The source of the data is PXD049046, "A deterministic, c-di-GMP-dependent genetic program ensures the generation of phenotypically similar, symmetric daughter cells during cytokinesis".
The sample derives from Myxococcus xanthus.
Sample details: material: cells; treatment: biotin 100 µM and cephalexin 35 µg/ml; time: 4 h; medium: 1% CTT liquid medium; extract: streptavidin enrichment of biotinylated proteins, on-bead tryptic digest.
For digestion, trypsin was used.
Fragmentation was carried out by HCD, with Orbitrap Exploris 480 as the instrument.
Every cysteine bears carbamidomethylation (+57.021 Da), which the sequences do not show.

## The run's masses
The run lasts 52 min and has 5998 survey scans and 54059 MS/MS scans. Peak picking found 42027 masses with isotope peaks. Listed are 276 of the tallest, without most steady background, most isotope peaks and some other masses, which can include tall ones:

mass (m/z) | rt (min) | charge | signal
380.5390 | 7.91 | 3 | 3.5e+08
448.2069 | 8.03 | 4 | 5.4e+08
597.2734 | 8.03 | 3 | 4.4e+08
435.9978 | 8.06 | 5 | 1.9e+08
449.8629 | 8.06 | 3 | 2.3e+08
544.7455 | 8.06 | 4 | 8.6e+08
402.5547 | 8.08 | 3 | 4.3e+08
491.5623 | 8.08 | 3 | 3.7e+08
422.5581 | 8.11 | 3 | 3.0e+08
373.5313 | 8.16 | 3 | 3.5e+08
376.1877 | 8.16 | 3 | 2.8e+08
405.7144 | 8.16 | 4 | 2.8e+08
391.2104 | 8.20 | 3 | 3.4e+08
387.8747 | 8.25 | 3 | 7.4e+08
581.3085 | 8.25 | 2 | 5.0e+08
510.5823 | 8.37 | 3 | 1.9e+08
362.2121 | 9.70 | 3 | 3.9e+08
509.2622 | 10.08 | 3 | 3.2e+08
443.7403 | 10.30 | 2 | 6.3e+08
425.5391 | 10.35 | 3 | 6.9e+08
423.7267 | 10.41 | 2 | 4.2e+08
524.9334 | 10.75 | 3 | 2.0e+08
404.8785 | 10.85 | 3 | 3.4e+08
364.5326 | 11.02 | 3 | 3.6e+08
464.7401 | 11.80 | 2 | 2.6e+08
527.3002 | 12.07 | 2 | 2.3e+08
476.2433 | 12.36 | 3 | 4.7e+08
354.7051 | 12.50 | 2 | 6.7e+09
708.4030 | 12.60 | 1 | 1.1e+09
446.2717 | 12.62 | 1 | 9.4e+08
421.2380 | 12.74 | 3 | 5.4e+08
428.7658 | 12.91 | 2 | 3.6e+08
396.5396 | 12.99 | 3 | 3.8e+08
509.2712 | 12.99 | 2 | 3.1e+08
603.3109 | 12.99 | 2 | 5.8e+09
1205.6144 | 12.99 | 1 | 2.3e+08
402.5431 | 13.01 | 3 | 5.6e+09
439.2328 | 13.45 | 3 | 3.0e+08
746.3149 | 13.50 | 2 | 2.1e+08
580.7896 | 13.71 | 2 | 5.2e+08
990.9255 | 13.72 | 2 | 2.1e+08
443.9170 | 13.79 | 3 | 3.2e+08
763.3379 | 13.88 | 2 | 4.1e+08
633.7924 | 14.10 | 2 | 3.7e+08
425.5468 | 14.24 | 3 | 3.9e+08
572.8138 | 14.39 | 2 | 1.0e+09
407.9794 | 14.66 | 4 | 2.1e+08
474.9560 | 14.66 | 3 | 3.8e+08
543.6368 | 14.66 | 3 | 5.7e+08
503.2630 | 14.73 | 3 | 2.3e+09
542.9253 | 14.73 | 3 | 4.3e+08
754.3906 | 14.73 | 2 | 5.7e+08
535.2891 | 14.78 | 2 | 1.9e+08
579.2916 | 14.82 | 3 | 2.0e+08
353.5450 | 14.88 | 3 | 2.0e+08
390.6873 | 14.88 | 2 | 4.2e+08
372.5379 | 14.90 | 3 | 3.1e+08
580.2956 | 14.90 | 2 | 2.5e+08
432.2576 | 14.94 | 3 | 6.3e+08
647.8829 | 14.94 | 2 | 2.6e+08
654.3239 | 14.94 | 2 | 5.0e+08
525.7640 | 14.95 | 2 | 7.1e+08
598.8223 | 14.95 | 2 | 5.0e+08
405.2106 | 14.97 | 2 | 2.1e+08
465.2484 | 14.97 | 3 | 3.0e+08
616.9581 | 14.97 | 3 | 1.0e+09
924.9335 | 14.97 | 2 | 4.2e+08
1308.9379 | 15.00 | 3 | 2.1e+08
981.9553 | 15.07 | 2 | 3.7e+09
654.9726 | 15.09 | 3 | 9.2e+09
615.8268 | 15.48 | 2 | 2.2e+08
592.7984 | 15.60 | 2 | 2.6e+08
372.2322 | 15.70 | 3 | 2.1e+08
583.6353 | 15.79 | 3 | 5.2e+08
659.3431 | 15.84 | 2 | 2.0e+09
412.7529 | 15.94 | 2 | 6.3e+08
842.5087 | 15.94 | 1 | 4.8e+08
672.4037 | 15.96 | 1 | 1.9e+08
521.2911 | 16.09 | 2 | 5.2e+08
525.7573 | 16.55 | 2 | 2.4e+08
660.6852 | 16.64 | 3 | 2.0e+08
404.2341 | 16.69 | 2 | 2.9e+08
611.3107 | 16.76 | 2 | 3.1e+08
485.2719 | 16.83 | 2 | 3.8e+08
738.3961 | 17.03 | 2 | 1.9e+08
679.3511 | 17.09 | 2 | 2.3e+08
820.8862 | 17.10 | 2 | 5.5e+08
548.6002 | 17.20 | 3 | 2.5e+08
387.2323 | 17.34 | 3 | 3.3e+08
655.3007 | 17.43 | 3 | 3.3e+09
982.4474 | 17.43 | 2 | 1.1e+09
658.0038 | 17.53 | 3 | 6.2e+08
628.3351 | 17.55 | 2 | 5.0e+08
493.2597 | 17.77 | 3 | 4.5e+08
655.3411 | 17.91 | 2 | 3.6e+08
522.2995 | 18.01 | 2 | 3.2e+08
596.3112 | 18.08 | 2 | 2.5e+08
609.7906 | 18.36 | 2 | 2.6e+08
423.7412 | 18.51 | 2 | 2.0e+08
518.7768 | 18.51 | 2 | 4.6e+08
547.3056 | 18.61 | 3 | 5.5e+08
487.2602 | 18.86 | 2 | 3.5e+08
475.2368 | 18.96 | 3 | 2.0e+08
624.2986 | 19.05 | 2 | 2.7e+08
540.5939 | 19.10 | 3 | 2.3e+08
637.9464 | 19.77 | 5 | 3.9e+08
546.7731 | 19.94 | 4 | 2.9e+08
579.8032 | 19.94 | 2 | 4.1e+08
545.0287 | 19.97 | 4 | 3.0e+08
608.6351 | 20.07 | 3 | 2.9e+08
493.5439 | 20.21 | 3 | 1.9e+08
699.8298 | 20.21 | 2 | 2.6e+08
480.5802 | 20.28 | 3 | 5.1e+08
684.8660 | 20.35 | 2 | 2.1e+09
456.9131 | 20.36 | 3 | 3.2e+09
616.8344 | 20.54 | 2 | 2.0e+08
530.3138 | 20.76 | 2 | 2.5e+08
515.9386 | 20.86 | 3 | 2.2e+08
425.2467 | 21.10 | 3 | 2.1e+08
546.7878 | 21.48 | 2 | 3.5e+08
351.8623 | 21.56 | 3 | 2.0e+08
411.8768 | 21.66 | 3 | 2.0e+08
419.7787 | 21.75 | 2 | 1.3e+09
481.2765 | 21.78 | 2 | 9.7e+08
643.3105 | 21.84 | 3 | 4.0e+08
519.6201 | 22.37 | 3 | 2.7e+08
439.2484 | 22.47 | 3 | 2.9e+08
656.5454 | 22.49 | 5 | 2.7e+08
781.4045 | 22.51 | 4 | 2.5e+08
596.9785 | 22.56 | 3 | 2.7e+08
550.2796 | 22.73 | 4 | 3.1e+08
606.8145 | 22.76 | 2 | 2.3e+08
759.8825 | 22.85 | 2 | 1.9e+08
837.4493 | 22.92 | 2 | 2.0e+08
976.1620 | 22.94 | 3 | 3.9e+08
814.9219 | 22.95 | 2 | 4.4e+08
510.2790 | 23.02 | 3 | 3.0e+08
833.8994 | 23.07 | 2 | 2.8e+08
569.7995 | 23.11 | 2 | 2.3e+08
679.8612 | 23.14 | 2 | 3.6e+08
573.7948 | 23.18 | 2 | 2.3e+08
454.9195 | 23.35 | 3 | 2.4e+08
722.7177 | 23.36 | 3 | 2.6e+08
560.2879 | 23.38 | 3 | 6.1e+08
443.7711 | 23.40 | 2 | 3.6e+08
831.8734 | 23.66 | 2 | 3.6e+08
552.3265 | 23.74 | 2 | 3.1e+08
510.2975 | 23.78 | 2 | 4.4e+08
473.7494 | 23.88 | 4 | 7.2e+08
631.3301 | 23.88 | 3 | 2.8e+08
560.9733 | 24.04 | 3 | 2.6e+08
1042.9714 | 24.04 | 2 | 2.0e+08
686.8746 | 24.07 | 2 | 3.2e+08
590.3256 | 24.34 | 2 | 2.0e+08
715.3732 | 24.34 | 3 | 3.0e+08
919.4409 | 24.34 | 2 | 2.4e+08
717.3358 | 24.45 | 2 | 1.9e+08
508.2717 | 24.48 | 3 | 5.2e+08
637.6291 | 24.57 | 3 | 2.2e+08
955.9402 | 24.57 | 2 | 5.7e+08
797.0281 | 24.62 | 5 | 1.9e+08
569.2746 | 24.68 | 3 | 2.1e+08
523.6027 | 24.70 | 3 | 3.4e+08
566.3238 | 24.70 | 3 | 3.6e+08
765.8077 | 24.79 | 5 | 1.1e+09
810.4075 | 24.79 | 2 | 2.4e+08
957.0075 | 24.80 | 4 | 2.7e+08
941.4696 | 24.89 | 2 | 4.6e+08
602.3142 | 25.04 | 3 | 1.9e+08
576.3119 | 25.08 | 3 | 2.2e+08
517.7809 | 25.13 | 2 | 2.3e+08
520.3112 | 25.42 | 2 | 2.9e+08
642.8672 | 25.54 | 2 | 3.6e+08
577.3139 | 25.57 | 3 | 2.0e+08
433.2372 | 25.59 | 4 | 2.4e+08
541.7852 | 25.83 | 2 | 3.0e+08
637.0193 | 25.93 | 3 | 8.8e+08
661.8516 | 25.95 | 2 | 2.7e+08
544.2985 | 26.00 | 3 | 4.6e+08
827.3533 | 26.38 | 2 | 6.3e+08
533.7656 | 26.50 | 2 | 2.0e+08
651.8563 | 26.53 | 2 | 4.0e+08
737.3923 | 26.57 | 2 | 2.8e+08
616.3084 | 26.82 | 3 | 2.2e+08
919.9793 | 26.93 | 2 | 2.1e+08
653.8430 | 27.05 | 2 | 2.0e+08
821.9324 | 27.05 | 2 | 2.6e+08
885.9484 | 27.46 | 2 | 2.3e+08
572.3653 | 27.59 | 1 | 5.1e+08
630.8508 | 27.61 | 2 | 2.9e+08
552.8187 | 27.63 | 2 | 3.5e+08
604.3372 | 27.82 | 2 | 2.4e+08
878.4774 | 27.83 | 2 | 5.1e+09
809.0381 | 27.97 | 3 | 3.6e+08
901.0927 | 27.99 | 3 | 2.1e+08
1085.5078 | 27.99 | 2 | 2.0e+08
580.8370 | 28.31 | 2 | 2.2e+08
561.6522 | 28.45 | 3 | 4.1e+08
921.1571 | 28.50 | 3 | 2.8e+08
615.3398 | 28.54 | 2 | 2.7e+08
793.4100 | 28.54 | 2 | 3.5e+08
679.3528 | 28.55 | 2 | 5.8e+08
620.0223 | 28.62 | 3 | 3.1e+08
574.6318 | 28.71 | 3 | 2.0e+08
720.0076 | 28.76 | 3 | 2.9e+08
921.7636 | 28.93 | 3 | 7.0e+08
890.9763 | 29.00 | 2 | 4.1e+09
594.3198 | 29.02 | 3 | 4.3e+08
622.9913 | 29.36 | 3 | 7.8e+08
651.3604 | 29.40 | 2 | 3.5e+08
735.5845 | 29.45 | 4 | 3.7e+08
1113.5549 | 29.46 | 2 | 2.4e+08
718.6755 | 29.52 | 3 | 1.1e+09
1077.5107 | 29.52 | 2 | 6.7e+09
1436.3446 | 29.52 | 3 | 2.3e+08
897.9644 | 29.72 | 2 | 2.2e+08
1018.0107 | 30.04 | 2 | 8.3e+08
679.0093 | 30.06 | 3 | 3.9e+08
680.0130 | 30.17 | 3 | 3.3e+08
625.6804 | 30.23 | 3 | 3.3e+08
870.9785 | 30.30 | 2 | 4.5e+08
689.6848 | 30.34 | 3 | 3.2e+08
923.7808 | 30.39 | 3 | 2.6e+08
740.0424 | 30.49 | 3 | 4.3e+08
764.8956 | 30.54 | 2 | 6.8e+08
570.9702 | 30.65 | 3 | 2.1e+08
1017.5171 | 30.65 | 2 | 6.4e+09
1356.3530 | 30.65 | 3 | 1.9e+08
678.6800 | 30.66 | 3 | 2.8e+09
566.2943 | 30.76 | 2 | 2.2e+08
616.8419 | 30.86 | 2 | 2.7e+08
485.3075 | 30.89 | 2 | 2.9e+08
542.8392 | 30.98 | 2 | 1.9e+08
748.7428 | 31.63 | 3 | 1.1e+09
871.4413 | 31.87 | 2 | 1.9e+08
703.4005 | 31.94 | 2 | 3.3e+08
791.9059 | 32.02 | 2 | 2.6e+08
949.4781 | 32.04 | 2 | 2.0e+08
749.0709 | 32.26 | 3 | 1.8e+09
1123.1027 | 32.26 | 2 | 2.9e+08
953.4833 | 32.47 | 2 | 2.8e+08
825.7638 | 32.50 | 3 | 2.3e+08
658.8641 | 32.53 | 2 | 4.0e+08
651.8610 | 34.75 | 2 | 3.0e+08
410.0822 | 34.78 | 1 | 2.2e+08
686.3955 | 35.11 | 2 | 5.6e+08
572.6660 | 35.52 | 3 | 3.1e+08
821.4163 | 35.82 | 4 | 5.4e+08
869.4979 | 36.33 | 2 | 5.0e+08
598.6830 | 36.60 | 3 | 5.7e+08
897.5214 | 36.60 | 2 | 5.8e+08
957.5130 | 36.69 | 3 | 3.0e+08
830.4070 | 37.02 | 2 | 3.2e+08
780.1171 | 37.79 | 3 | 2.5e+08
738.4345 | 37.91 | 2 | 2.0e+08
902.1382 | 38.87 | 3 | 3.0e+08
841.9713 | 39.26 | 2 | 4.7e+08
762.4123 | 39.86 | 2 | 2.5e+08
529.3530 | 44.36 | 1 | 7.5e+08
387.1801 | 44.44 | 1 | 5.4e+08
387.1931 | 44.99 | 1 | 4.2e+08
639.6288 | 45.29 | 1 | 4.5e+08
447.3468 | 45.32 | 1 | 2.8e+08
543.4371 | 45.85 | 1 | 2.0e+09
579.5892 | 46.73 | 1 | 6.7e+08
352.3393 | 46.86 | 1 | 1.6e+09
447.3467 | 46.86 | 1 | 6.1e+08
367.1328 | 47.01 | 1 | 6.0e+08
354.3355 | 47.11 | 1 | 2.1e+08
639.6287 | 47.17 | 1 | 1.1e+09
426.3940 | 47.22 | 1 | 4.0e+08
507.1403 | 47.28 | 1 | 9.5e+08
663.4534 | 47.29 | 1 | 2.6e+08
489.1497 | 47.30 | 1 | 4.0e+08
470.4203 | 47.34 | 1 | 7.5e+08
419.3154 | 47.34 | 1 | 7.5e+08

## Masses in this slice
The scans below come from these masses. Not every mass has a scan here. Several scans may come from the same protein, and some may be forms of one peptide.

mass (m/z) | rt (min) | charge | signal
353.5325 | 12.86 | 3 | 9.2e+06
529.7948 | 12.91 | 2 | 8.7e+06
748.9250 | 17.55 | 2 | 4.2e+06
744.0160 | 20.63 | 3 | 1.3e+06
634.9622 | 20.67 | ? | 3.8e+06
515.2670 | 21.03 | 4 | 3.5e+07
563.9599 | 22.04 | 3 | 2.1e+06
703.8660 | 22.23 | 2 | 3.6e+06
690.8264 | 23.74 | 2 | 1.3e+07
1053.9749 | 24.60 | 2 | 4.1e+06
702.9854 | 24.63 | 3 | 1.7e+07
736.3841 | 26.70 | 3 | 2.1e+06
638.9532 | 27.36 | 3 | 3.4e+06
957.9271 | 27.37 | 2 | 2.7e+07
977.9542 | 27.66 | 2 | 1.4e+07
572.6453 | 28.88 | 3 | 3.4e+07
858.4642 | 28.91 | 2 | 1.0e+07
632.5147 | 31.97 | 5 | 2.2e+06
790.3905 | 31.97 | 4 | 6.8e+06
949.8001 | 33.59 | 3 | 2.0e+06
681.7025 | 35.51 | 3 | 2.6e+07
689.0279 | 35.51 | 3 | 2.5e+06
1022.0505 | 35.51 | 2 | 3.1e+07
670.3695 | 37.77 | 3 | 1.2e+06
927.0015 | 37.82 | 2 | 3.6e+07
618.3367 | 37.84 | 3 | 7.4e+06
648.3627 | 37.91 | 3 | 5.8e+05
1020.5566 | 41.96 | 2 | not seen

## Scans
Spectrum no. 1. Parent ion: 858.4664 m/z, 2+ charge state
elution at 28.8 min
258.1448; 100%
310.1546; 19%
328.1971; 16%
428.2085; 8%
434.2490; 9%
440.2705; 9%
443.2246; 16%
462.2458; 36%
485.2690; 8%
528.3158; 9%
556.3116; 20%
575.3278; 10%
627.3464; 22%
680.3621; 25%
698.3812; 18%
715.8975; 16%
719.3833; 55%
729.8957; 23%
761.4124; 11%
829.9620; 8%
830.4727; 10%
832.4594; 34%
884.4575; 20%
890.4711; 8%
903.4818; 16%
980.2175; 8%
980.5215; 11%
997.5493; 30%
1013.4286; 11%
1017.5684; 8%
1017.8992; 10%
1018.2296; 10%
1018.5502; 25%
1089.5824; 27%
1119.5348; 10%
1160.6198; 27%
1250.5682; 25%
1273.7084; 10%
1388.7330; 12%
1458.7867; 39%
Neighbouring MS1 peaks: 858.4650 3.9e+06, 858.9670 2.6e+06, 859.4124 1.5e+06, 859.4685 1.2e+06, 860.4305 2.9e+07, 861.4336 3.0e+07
Suggested sequence: AKQDLAAWLPHAGVPAA 0.99
Protein: Methylenetetrahydrofolate--tRNA-(uracil-5-)-methyltransferase TrmFO (trmFO, Q9S449)
Assigned peaks:
- y3, 258.14
- y8, 719.38
- b14, 1458.79
- internal PHAGV, 462.25
- y9, 832.46
- b9, 997.55
- y12, 1160.62
- y11, 1089.58
- y10, 1018.55
- b13^2, 680.36
- b14^2, 729.90
- b6, 627.35
- b5, 556.31
- b8, 884.46
- b7, 698.38
- b3, 328.20
- b4, 443.22
- y14, 1388.73
- b9-17, 980.52
- y13, 1273.71
- a5, 528.32
- y6, 485.27

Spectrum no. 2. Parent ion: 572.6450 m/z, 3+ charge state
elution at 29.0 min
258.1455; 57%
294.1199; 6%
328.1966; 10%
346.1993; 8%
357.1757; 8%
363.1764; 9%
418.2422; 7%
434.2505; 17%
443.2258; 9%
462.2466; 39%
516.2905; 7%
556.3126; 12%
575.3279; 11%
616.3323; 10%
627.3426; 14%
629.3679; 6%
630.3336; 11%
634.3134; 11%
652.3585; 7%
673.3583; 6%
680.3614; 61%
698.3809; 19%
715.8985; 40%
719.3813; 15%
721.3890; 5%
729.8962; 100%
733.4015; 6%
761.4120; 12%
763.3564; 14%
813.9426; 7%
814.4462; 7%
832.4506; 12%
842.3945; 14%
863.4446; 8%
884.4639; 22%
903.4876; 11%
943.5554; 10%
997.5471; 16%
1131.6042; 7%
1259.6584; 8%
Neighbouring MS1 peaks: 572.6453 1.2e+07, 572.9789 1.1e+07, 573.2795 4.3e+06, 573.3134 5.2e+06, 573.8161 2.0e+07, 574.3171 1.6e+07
Same neutral mass as scan 1, at another charge and at about the same time. Shared peaks include that scan's b6, b7, b8, b9, b13^2, b14^2, y3 and y8.
Suggested sequence: AKQDLAAWLPHAGVPAA 0.99
Protein: Methylenetetrahydrofolate--tRNA-(uracil-5-)-methyltransferase TrmFO (trmFO, Q9S449)
Assigned peaks:
- b14^2, 729.90
- b13^2, 680.36
- y3, 258.15
- internal PHAGV, 462.25
- b8, 884.46
- b7, 698.38
- b9, 997.55
- y8, 719.38
- b6, 627.34
- b5, 556.31
- b11^2, 616.33
- b3, 328.20
- b4, 443.23
- internal PHAG, 363.18
- internal QDL, 357.18
- b16^2 13C, 814.45
- b16^2, 813.94
- b14-17^2, 721.39

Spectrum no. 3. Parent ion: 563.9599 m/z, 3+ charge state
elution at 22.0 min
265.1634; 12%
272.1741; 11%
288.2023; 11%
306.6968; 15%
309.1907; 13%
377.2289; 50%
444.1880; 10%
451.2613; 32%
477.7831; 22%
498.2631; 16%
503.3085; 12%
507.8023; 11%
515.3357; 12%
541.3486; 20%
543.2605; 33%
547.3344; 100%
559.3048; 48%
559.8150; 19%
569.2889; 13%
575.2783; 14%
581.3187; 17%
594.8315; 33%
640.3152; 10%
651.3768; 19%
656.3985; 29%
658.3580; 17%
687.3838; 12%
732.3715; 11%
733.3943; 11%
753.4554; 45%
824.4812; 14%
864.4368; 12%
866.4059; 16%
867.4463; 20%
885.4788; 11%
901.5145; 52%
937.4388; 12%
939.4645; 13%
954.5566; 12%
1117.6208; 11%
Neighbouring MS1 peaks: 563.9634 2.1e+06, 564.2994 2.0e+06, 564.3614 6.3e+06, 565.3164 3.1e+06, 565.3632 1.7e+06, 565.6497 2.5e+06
Suggested sequence: GDDTLAYGPMKPVGLR 0.90
Protein: Methylenetetrahydrofolate--tRNA-(uracil-5-)-methyltransferase TrmFO (trmFO, Q9S449)
Assigned peaks:
- y10^2, 559.30
- y11^2, 594.83
- y9^2, 477.78
- y5, 541.35
- y12^2, 651.38
- y9, 954.56
- y2, 288.20
- y10, 1117.62
Probably co-isolated: VPAQM(ox)PPEAPPELVAK (3+), giving b5 543.26, b6 640.32, y6 656.40, y7 753.46, b8 866.41

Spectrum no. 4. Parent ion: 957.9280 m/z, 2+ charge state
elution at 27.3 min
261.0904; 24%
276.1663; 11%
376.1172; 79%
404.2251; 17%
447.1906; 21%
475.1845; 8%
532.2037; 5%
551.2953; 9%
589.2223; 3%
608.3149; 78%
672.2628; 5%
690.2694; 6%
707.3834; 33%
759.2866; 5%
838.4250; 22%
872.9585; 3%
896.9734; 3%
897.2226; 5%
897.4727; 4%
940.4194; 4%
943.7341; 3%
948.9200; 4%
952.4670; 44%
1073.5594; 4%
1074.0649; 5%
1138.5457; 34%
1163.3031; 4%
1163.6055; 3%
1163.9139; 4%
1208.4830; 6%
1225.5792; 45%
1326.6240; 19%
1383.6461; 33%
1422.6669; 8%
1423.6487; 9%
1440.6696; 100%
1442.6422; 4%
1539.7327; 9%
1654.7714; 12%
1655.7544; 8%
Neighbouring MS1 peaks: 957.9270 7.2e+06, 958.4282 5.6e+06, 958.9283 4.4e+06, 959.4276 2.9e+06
Suggested sequence: MEDVGGTSWNMVGFQTR 0.99
Protein: Methylenetetrahydrofolate--tRNA-(uracil-5-)-methyltransferase TrmFO (trmFO, Q9S449)
Assigned peaks:
- y13, 1440.67
- b3, 376.12
- y5, 608.31
- y10, 1225.58
- y8, 952.47
- y9, 1138.55
- y6, 707.38
- y12, 1383.65
- b2, 261.09
- y7, 838.43
- a4, 447.19
- y11, 1326.62
- y3, 404.23
- y15, 1654.77
- y2, 276.17
- y4, 551.30
- y14, 1539.73
- y13-17, 1423.65
- y13-18, 1422.67
- b4, 475.18
- b7, 690.27
- b7-18, 672.26
- b5, 532.20
- prec-18^2, 948.92
- b6, 589.22

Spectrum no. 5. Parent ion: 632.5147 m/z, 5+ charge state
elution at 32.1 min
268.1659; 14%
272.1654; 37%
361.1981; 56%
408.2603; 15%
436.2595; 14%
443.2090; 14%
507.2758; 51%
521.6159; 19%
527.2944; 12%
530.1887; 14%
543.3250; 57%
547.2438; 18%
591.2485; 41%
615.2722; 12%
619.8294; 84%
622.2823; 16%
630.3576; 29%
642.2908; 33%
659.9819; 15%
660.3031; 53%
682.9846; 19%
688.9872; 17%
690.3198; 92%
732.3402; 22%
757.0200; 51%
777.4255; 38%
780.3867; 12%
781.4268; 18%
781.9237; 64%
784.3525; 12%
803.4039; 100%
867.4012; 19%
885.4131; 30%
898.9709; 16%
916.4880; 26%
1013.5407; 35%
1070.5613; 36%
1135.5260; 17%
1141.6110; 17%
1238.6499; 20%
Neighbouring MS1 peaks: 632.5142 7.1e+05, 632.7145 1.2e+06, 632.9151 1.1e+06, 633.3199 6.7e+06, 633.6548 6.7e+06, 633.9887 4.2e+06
Suggested sequence: HVTGEAHPPDYPHQPSNISFGIFSPLTGR 0.90
Protein: Methylenetetrahydrofolate--tRNA-(uracil-5-)-methyltransferase TrmFO (trmFO, Q9S449)
Assigned peaks:
- y5, 543.33
- b21^3, 757.02
- y7, 777.43
- y5^2, 272.17
- b12-18^2, 642.29
- y6, 630.36
- b7, 732.34
- b19^3, 688.99
- b17^3, 622.28
- b18^3, 659.98
Probably co-isolated: QAMDTIPAGPIIVDDWR (3+), giving y2 361.20, y4 591.25, b6 660.30, y5 690.32, y6 803.40, b9 885.41, y7 916.49, y8 1013.54, y9 1070.56, y11 1238.65

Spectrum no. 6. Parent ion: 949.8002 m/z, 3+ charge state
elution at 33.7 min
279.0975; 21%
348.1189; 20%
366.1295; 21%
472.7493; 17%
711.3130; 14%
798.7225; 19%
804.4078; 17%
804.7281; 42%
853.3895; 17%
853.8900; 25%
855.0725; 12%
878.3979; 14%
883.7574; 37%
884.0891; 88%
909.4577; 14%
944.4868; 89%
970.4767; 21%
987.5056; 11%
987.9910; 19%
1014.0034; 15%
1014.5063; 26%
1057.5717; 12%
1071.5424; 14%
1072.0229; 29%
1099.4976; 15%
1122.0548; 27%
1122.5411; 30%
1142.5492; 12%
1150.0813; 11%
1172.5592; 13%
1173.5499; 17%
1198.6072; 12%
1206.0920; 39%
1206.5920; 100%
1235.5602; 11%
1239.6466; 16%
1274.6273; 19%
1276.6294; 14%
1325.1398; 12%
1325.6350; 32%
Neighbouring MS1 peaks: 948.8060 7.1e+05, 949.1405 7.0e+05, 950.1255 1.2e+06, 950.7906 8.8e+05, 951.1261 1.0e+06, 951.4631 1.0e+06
Suggested sequence: VVPHAFEEPKYFEGCLPIEVMAER 0.90
Protein: Methylenetetrahydrofolate--tRNA-(uracil-5-)-methyltransferase TrmFO (trmFO, Q9S449)
Assigned peaks:
- y8, 944.49
- y22^3 13C, 884.09
- y22^3, 883.76
- y22^2 13C, 1325.64
- b19^2, 1122.05
- y11, 1274.63
- y8^2, 472.75
- b8, 909.46
- internal PHAFEE, 711.31
- y19^2, 1172.56
- y22^2, 1325.14
- y9, 1057.57

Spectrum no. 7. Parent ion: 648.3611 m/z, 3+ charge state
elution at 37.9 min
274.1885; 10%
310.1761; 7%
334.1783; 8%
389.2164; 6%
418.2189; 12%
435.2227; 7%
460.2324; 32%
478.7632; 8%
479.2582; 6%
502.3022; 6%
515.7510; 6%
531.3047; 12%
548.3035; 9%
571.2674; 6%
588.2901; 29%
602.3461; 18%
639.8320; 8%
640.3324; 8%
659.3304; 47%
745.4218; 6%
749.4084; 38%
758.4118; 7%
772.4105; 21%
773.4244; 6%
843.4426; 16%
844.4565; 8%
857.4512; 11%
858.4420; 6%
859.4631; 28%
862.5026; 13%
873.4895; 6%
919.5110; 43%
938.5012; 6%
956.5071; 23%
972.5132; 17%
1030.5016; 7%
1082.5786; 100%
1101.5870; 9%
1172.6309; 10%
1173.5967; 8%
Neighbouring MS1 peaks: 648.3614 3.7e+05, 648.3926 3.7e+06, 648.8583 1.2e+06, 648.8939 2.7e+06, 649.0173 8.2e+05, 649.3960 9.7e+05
Suggested sequence: TGVGLGIFQLPTANALDVR picked at isotope +1 0.90
Protein: Multidrug efflux RND transporter permease subunit (HNV28_21870, A0A7Y4IKG0)
Assigned peaks:
- y14-17^2, 749.41
- y8, 859.46
- y9, 956.51
- y2, 274.19
- y9^2, 478.76
- y7, 758.41
- y9-18, 938.50
- b8, 745.42
- y4, 502.30
- b9, 873.49
- y3, 389.22

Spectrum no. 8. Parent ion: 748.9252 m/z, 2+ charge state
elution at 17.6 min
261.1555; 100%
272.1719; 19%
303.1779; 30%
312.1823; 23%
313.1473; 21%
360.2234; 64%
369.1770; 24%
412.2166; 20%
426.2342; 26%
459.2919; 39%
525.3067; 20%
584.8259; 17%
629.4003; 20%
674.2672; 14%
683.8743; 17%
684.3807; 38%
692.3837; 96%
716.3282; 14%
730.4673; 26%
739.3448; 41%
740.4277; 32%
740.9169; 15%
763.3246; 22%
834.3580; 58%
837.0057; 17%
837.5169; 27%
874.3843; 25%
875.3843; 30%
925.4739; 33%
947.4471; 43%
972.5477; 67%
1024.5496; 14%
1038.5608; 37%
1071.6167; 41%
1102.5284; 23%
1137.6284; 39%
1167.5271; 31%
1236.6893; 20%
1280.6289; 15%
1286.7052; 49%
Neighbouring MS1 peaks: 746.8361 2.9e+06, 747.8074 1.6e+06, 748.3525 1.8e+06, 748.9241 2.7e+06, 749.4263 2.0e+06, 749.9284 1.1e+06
Suggested sequence: LPSQVNQTGIVVNK 0.99
Protein: Multidrug efflux RND transporter permease subunit (HNV28_21870, A0A7Y4IKG0)
Assigned peaks:
- y2, 261.16
- y13^2, 692.38
- y9, 972.55
- y3, 360.22
- y12, 1286.71
- y10, 1071.62
- b11, 1137.63
- y4, 459.29
- b10, 1038.56
- b9, 925.47
- b4, 426.23
- b12, 1236.69
- internal PSQV, 412.22
- y6, 629.40
- b5, 525.31
- y13-17^2, 683.87

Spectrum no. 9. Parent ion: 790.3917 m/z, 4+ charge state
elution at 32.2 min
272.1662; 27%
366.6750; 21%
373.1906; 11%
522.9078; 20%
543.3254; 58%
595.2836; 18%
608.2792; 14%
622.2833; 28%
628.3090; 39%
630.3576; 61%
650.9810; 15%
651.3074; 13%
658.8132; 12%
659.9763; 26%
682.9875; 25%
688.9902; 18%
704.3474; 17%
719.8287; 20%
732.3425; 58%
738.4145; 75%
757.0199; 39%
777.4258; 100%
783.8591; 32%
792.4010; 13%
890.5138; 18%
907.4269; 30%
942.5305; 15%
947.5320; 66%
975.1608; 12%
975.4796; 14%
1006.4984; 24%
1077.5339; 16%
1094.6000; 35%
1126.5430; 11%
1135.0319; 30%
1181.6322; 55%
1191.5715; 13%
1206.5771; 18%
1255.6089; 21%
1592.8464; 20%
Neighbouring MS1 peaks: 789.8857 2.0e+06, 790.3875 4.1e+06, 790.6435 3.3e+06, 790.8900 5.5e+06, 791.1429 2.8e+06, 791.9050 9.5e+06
The same neutral mass as scan 5, at another charge and at about the same time. The peaks in common include that scan's b17^3, b18^3, b19^3, b21^3, y5, y5^2, y6 and y7.
Suggested sequence: HVTGEAHPPDYPHQPSNISFGIFSPLTGR 0.90
Protein: Methylenetetrahydrofolate--tRNA-(uracil-5-)-methyltransferase TrmFO (trmFO, Q9S449)
Assigned peaks:
- y7, 777.43
- y9, 947.53
- y6, 630.36
- y5, 543.33
- b7, 732.34
- y11, 1181.63
- b21^3, 757.02
- y10, 1094.60
- b14^2, 783.86
- b21^2, 1135.03
- b17^3, 622.28
- y5^2, 272.17
- b18^3, 659.98
- b7^2, 366.68
- y15, 1592.85
- b14^3, 522.91
- b13^2, 719.83
- b6, 595.28
- b19^3, 688.99
- y8, 890.51
- a7, 704.35
- b22^2, 1191.57

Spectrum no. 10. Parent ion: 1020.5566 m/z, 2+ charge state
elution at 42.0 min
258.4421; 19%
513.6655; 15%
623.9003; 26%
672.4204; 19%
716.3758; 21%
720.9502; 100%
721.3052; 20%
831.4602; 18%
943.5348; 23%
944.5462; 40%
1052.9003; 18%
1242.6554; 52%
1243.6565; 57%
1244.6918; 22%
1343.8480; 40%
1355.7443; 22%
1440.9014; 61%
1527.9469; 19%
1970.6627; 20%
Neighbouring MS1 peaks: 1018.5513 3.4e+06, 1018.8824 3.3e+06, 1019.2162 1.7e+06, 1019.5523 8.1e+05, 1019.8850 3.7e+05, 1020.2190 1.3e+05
Suggested sequence: no reliable match

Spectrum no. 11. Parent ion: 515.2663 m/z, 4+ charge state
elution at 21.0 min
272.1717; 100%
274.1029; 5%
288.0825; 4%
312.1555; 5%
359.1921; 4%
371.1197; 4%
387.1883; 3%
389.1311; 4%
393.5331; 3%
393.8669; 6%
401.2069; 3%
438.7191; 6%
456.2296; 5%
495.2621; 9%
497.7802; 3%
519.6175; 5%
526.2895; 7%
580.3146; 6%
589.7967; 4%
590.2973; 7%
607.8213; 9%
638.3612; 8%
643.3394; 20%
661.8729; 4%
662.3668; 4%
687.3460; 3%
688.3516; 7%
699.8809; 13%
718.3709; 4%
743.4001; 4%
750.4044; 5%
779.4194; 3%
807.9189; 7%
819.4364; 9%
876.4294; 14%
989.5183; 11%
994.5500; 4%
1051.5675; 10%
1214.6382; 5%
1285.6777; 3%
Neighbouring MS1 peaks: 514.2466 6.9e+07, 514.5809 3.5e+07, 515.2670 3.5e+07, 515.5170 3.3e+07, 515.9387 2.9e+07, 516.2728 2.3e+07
Suggested sequence: GDDTLAYGPMKPVGLRDPR 0.90
Protein: Methylenetetrahydrofolate--tRNA-(uracil-5-)-methyltransferase TrmFO (trmFO, Q9S449)
Assigned peaks:
- y2, 272.17
- internal PVGLRD, 638.36
- y14^3, 519.62
- b3, 288.08
- b4-18, 371.12
- y12^2, 661.87
- b4, 389.13
- y13^2, 743.40
Probably co-isolated: VASEGIIGTYVHSGR (3+), giving b4 387.19, y4 456.23, y8 876.43, y9 989.52

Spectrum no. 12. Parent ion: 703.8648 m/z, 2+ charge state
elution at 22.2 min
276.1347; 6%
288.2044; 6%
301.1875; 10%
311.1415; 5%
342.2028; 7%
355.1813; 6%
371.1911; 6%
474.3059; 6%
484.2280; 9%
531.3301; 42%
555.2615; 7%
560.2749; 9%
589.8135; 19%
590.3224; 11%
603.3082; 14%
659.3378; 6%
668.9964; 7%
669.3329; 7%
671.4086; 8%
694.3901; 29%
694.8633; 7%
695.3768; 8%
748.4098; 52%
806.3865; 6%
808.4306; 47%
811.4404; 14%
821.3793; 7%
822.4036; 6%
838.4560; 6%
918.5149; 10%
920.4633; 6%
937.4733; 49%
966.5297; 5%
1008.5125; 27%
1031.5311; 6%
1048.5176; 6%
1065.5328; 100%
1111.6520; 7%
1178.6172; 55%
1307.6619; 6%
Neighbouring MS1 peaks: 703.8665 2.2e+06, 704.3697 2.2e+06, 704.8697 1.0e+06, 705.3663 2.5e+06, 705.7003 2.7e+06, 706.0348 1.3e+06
Suggested sequence: VELGAENYGSVLR 0.99
Protein: Multidrug efflux RND transporter permease subunit (HNV28_21870, A0A7Y4IKG0)
Assigned peaks:
- y10, 1065.53
- y11, 1178.62
- y8, 937.47
- y7, 808.43
- y5, 531.33
- y6, 694.39
- y9, 1008.51
- y11^2, 589.81
- prec-18^2, 694.86
- b3, 342.20
- y12, 1307.66
- y4, 474.31
- y2, 288.20
- internal ELGA, 371.19
- y10-17, 1048.52

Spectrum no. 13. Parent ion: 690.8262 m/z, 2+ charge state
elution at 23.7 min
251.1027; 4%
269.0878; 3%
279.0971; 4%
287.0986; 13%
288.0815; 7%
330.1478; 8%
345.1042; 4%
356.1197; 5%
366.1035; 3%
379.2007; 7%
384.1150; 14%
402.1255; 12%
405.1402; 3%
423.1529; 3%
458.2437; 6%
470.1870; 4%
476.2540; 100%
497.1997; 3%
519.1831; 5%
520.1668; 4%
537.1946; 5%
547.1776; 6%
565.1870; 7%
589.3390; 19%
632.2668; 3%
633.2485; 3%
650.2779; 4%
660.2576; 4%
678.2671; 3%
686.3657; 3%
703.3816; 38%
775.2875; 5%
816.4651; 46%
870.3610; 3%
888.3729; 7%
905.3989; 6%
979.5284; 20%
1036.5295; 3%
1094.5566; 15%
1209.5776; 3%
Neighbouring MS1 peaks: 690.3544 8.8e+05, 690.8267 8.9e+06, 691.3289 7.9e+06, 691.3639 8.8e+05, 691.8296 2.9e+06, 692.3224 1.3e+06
Suggested sequence: GGGDDYLNLPMTK 0.99
Protein: Methylenetetrahydrofolate--tRNA-(uracil-5-)-methyltransferase TrmFO (trmFO, Q9S449)
Assigned peaks:
- y4, 476.25
- y7, 816.47
- y6, 703.38
- y8, 979.53
- y5, 589.34
- y9, 1094.56
- b5-18, 384.12
- b4, 287.10
- b5, 402.13
- internal PMT, 330.15
- b9-17, 888.37
- y3, 379.20
- b6, 565.19
- internal GDD, 288.08
- b6-18, 547.18
- y4-18, 458.24
- b9, 905.40
- a6, 537.19
- b8-17, 775.29
- internal DY-28, 251.10
- a7, 650.28
- b7-18, 660.26
- internal DY, 279.10
- internal GGDD, 345.10
- b7, 678.27
- b4-18, 269.09
- y10, 1209.58

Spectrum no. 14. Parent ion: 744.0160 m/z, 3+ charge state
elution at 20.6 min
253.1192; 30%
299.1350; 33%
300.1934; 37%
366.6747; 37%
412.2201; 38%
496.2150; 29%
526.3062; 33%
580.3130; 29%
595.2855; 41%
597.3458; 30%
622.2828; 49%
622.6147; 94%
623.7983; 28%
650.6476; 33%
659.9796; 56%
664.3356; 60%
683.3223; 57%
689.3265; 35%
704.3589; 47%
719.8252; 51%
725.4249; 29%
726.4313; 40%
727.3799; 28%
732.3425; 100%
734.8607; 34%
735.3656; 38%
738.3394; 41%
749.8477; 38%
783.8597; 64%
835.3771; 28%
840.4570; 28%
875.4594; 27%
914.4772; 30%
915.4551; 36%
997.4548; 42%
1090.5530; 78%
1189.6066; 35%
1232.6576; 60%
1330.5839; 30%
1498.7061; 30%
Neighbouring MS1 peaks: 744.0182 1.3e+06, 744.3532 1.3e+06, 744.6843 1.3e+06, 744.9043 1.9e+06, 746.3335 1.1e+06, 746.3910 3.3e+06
Against scan 9, the neutral mass is about 928.51 Da lighter. The peaks in common include scan 9's b6, b7, b7^2, b13^2 and b14^2. Moved by the same mass: that scan's y11 to 253.12 (y2 here), y15 to 664.34 (y6 here).
Suggested sequence: HVTGEAHPPDYPHQPSNISF 0.90
Protein: Methylenetetrahydrofolate--tRNA-(uracil-5-)-methyltransferase TrmFO (trmFO, Q9S449)
Assigned peaks:
- b7, 732.34
- b14^2, 783.86
- y6, 664.34
- b13^2, 719.83
- y18^2, 997.45
- prec-17^3, 738.34
- b6, 595.29
- y13^2, 749.85
- internal PSNI, 412.22
- b7^2, 366.67
- internal PSN, 299.14
- y2, 253.12
- y13, 1498.71

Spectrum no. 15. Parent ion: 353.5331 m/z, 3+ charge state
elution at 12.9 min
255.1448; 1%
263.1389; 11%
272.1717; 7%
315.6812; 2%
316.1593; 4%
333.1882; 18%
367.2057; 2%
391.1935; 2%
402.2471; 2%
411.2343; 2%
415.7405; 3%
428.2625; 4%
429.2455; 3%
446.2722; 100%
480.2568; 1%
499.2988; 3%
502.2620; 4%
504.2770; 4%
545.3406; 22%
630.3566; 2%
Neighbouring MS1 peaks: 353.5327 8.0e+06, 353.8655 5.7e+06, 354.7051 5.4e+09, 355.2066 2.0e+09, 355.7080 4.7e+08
Suggested sequence: DLSLKTEPR 0.90
Protein: Methylenetetrahydrofolate--tRNA-(uracil-5-)-methyltransferase TrmFO (trmFO, Q9S449)
Assigned peaks:
- y2, 272.17
- y4, 502.26
- y7^2, 415.74
- y5, 630.36
- y5^2, 315.68
- y2-17, 255.14

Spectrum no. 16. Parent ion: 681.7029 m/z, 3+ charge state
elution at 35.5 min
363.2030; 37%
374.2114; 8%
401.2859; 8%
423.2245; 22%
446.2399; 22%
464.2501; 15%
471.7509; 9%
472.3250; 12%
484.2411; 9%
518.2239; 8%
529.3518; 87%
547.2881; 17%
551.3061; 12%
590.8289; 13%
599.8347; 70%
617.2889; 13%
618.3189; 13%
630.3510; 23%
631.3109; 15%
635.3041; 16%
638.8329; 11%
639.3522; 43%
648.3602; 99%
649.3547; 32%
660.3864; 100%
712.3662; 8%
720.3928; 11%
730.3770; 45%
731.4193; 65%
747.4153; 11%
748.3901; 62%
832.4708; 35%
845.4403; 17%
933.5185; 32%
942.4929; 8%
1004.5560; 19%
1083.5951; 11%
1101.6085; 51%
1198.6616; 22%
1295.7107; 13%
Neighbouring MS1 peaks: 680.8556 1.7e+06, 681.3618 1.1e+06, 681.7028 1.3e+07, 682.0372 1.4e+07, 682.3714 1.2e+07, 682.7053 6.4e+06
Suggested sequence: LTGTEFVPPPATTAMGALLR 0.99
Protein: Methylenetetrahydrofolate--tRNA-(uracil-5-)-methyltransferase TrmFO (trmFO, Q9S449)
Assigned peaks:
- y6, 660.39
- y13^2, 648.36
- y12^2, 599.83
- y7, 731.42
- b7, 748.39
- y11, 1101.61
- b7-18, 730.38
- y13-18^2, 639.35
- internal PPPA, 363.20
- y8, 832.47
- y9, 933.52
- y12, 1198.66
- y10, 1004.56
- b8, 845.44
- b6-18, 631.31
- internal PPPAT, 464.25
- y12-18^2, 590.83
- y13, 1295.71
- y4, 472.33
- y11^2, 551.31
- y11-18, 1083.60
- a7, 720.39
- b5-18, 484.24
- y3, 401.29
- b9, 942.49

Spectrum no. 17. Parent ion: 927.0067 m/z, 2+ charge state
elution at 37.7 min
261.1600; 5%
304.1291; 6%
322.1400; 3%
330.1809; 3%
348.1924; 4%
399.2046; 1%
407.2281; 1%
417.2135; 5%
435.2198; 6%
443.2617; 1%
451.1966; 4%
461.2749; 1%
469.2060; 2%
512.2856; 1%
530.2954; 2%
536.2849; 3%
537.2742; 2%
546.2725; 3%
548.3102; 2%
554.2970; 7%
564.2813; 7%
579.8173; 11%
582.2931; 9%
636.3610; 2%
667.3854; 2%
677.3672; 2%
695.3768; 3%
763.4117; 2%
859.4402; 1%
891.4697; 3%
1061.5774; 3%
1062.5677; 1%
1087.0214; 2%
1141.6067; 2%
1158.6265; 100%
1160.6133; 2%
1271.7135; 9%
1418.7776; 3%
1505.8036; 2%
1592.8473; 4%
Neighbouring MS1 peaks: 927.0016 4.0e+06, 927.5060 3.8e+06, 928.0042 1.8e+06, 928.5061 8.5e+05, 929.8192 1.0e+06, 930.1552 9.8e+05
Suggested sequence: IFSSFIPGLQQAEFLR 0.90
Protein: Methylenetetrahydrofolate--tRNA-(uracil-5-)-methyltransferase TrmFO (trmFO, Q9S449)
Assigned peaks:
- y10, 1158.63
- y10^2, 579.82
- b5, 582.29
- y11, 1271.71
- b5-18, 564.28
- a5, 554.30
- internal FSS-18, 304.13
- b4, 435.22
- b4-18, 417.21
- b2, 261.16
- b3, 348.19
- y14, 1592.85
- internal FSS, 322.14
- y12, 1418.78
- b3-18, 330.18
- y9, 1061.58
- y7, 891.47
- b6, 695.38
- internal FSSF, 469.21
- y11^2, 636.36
- b6-18, 677.37
- a6, 667.39
- y10-17, 1141.61
- y6, 763.41
- y13, 1505.80
- a4, 407.23

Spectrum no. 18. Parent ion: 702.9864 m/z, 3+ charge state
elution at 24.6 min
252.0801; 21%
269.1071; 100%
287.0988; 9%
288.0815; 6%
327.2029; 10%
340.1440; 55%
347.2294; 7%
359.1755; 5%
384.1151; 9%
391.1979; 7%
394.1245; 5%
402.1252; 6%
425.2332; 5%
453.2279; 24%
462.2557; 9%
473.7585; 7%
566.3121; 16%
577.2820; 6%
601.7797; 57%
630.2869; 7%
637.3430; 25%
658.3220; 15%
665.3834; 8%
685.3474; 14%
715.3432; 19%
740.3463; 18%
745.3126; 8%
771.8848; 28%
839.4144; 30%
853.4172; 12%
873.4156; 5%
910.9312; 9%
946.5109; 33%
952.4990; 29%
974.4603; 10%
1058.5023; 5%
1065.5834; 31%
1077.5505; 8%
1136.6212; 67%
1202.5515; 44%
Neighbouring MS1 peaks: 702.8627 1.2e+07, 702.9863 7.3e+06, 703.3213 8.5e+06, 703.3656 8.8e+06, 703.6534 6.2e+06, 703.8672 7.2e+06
Compared with scan 13, the neutral mass is about 726.30 Da heavier. Shared peaks include scan 13's b4 and b5. Moved by the same mass: that scan's y4 to 1202.55 (y9 here).
Suggested sequence: GGGDDYLNLPMTKDEYYR 0.99
Protein: Methylenetetrahydrofolate--tRNA-(uracil-5-)-methyltransferase TrmFO (trmFO, Q9S449)
Assigned peaks:
- y9^2, 601.78
- y9, 1202.55
- y12^2, 771.88
- y11^2, 715.34
- y10^2, 658.32
- y13^2, 853.42
- y7, 974.46
- y14^2, 910.93
- b4, 287.10
- b5-18, 384.12
- y5, 745.31
- internal YLN, 391.20
- y4, 630.29
- internal GDD, 288.08
- b5, 402.13
- internal DDY, 394.12
- y6, 873.42
Probably co-isolated: MHALIVYDDLSK (2+), giving b2 269.11, b3 340.14, y3 347.23, b4 453.23, y4 462.26, b5 566.31, y5 577.28, b6 665.38, y6 740.35, y7 839.41, y8 952.50, b9 1058.50, y9 1065.58, y10 1136.62

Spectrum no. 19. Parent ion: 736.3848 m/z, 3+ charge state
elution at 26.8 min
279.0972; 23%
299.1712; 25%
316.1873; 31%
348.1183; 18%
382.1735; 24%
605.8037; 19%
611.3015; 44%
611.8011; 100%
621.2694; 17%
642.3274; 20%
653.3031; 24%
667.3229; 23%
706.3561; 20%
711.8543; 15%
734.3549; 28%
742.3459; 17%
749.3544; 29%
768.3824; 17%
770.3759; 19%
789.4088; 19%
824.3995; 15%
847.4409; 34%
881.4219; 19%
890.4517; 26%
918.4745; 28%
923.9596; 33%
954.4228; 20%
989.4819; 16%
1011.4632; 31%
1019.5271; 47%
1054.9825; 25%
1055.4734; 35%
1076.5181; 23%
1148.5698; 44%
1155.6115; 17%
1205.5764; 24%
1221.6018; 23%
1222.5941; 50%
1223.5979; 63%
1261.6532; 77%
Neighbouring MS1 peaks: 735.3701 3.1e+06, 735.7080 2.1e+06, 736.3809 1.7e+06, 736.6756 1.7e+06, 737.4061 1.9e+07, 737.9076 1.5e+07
Suggested sequence: AKQDLAAWLPHAGVPAAGAPEH 0.35
Protein: Methylenetetrahydrofolate--tRNA-(uracil-5-)-methyltransferase TrmFO (trmFO, Q9S449), if the peptide is right
Assigned peaks:
- y8, 749.35
- y3, 382.17
- y13^2, 605.80

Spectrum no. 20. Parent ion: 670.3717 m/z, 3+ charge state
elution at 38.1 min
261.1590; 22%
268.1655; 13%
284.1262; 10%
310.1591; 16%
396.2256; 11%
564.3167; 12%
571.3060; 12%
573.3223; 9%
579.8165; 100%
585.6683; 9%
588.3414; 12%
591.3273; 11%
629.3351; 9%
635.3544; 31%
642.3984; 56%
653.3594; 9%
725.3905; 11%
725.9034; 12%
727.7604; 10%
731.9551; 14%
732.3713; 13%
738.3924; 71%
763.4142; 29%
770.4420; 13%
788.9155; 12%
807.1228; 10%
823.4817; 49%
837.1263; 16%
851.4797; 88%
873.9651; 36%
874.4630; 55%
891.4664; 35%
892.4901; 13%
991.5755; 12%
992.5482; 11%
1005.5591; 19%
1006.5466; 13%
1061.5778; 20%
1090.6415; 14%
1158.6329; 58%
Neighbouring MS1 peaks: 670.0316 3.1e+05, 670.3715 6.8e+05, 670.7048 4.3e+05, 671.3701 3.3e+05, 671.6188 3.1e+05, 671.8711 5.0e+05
Relative to scan 17, the neutral mass is about 156.09 Da heavier. Recurring here: that scan's y6, y7, y9, y10 and y10^2. Shifted by that mass: scan 17's b4 to 591.33 (b5 here), b5 to 738.39 (b6 here), b6 to 851.48 (b7 here).
Suggested sequence: RIFSSFIPGLQQAEFLR 0.99
Protein: Methylenetetrahydrofolate--tRNA-(uracil-5-)-methyltransferase TrmFO (trmFO, Q9S449)
Assigned peaks:
- y10^2, 579.82
- b7, 851.48
- b6, 738.39
- y10, 1158.63
- a7, 823.48
- y7, 891.47
- y5, 635.35
- y6, 763.41
- internal IF, 261.16
- y9, 1061.58
- b9, 1005.56
- internal IPG, 268.17
- y10-17^2, 571.31
- y4, 564.32
- b5, 591.33
- internal PGLQ, 396.23
- b5-18, 573.32

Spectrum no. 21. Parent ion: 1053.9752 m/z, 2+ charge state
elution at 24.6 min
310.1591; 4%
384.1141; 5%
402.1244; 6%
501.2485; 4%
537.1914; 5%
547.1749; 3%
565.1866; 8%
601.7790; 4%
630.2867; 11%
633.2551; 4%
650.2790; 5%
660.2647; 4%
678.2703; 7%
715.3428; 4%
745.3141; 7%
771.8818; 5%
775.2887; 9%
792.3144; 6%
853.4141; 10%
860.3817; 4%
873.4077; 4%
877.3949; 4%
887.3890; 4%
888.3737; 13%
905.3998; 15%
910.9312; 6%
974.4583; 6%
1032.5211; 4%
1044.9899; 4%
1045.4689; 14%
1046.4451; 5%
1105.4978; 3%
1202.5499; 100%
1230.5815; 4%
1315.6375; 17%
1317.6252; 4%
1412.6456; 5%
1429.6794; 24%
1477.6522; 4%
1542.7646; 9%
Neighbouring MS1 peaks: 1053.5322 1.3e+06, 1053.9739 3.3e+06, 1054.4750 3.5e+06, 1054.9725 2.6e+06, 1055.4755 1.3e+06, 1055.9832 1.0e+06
The same neutral mass as scan 18, at another charge and at about the same time. Recurring here: that scan's y6, y7, y9, y9^2, y11^2, y12^2, y13^2 and y14^2.
Suggested sequence: GGGDDYLNLPMTKDEYYR 0.99
Protein: Methylenetetrahydrofolate--tRNA-(uracil-5-)-methyltransferase TrmFO (trmFO, Q9S449)
Assigned peaks:
- y9, 1202.55
- y11, 1429.68
- y10, 1315.64
- b9, 905.40
- prec-17^2, 1045.47
- b9-17, 888.37
- y4, 630.29
- y13^2, 853.41
- b8-17, 775.29
- y12, 1542.76
- b6, 565.19
- y5, 745.31
- b7, 678.27
- b8, 792.31
- y7, 974.46
- y14^2, 910.93
- b5, 402.12
- b5-18, 384.11
- y12^2, 771.88
- y11-17, 1412.65
- a7, 650.28
- a6, 537.19
- y3, 501.25
- y9^2, 601.78
- y6, 873.41
- b7-18, 660.26
- b9-18, 887.39
- y11^2, 715.34
- b14, 1477.65
- b6-18, 547.17
- y8, 1105.50

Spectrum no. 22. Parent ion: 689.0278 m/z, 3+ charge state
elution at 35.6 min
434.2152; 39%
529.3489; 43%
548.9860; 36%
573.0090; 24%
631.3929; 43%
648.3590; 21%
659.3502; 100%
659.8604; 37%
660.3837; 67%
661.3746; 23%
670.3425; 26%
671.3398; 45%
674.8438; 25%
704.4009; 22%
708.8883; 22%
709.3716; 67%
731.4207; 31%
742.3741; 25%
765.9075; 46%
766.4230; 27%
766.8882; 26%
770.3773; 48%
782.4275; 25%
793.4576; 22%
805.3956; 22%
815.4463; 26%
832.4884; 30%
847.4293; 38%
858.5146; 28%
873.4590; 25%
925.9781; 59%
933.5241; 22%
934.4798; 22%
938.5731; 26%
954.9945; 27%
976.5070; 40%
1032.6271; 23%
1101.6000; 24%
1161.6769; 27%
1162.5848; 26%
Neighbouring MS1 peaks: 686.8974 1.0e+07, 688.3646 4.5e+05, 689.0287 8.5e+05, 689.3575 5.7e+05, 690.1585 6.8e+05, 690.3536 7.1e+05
Suggested sequence: unidentified

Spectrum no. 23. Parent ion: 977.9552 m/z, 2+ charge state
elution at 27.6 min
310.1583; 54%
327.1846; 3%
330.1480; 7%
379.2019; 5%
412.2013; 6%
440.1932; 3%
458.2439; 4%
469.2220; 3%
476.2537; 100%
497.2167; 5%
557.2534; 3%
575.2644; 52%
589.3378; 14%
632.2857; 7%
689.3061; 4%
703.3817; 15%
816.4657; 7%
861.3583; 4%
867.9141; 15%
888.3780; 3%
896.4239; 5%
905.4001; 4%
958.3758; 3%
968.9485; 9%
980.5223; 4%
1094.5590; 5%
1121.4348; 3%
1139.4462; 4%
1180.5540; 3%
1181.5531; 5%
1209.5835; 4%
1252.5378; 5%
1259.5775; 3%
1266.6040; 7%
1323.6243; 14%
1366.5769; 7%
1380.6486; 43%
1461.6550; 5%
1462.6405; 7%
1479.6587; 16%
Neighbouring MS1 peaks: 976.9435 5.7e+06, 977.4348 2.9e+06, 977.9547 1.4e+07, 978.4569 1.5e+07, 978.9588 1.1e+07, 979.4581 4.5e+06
Against scan 13, the neutral mass is about 574.26 Da heavier. The peaks in common include scan 13's y3, y4, y5, y6, y7, y9 and y10. Shifted by that mass: that scan's b4 to 861.36 (b7 here), b6 to 1139.45 (b9 here), b7 to 1252.54 (b10 here), b9 to 1479.66 (b12 here).
Suggested sequence: YGK(bio)GGGDDYLNLPMTK 0.90
Protein: Methylenetetrahydrofolate--tRNA-(uracil-5-)-methyltransferase TrmFO (trmFO, Q9S449)
Assigned peaks:
- y4, 476.25
- b3, 575.26
- y13, 1380.65
- b12, 1479.66
- y6, 703.38
- y14^2, 867.91
- y5, 589.34
- y12, 1323.62
- prec-18^2, 968.95
- b12-17, 1462.64
- b11, 1366.58
- y7, 816.47
- internal PMT, 330.15
- b4, 632.29
- y11, 1266.60
- internal GK(bio), 412.20
- b10, 1252.54
- y15^2, 896.42
- y3, 379.20
- b12-18, 1461.66
- y9, 1094.56
- y4-18, 458.24
- b9, 1139.45
- b7, 861.36
- b5, 689.31
- y10, 1209.58
- internal GK(bio)G, 469.22
- b3-18, 557.25
- b8-18, 958.38
- b9-18, 1121.43

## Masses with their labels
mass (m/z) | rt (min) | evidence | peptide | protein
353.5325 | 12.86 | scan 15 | DLSLKTEPR | trmFO
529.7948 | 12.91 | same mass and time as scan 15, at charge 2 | DLSLKTEPR | trmFO
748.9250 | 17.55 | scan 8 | LPSQVNQTGIVVNK | Multidrug efflux RND transporter permease subunit (A0A7Y4IKG0)
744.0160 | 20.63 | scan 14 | HVTGEAHPPDYPHQPSNISF | trmFO
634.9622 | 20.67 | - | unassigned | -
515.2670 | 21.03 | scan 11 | GDDTLAYGPMKPVGLRDPR | trmFO
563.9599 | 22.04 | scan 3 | GDDTLAYGPMKPVGLR | trmFO
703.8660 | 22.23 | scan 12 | VELGAENYGSVLR | Multidrug efflux RND transporter permease subunit (A0A7Y4IKG0)
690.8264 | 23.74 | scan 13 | GGGDDYLNLPMTK | trmFO
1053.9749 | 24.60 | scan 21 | GGGDDYLNLPMTKDEYYR | trmFO
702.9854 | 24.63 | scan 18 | GGGDDYLNLPMTKDEYYR | trmFO
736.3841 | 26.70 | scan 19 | AKQDLAAWLPHAGVPAAGAPEH (only a guess) | trmFO, if the peptide is right
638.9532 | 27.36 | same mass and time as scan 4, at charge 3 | MEDVGGTSWNMVGFQTR | trmFO
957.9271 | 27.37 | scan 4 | MEDVGGTSWNMVGFQTR | trmFO
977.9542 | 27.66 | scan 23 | YGK(bio)GGGDDYLNLPMTK | trmFO
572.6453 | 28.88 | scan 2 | AKQDLAAWLPHAGVPAA | trmFO
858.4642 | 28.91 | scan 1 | AKQDLAAWLPHAGVPAA | trmFO
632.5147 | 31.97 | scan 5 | HVTGEAHPPDYPHQPSNISFGIFSPLTGR | trmFO
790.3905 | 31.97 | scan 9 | HVTGEAHPPDYPHQPSNISFGIFSPLTGR | trmFO
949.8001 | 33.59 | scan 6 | VVPHAFEEPKYFEGCLPIEVMAER | trmFO
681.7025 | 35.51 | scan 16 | LTGTEFVPPPATTAMGALLR | trmFO
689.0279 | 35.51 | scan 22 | unassigned | -
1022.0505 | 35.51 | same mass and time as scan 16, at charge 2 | LTGTEFVPPPATTAMGALLR | trmFO
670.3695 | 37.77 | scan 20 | RIFSSFIPGLQQAEFLR | trmFO
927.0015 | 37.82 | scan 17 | IFSSFIPGLQQAEFLR | trmFO
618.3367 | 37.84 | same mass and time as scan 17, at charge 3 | IFSSFIPGLQQAEFLR | trmFO
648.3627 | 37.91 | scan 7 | TGVGLGIFQLPTANALDVR picked at isotope +1 | Multidrug efflux RND transporter permease subunit (A0A7Y4IKG0)
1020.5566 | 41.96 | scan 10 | unassigned | -

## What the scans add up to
- Scans 1, 2, 3, 4, 5, 6, 9, 11, 13, 14, 15, 16, 17, 18, 20, 21 and 23: 14 peptides of Methylenetetrahydrofolate--tRNA-(uracil-5-)-methyltransferase TrmFO (trmFO, Q9S449). These scans cover residues 184-204, 215-257, 270-286, 294-310, 329-337, 368-416 and 430-446 of its 457 residues. Scan 19 may belong here too.
- Scans 7, 8 and 12: 3 peptides of Multidrug efflux RND transporter permease subunit (HNV28_21870, A0A7Y4IKG0). These scans cover residues 119-132, 270-282 and 287-305 of its 1048 residues.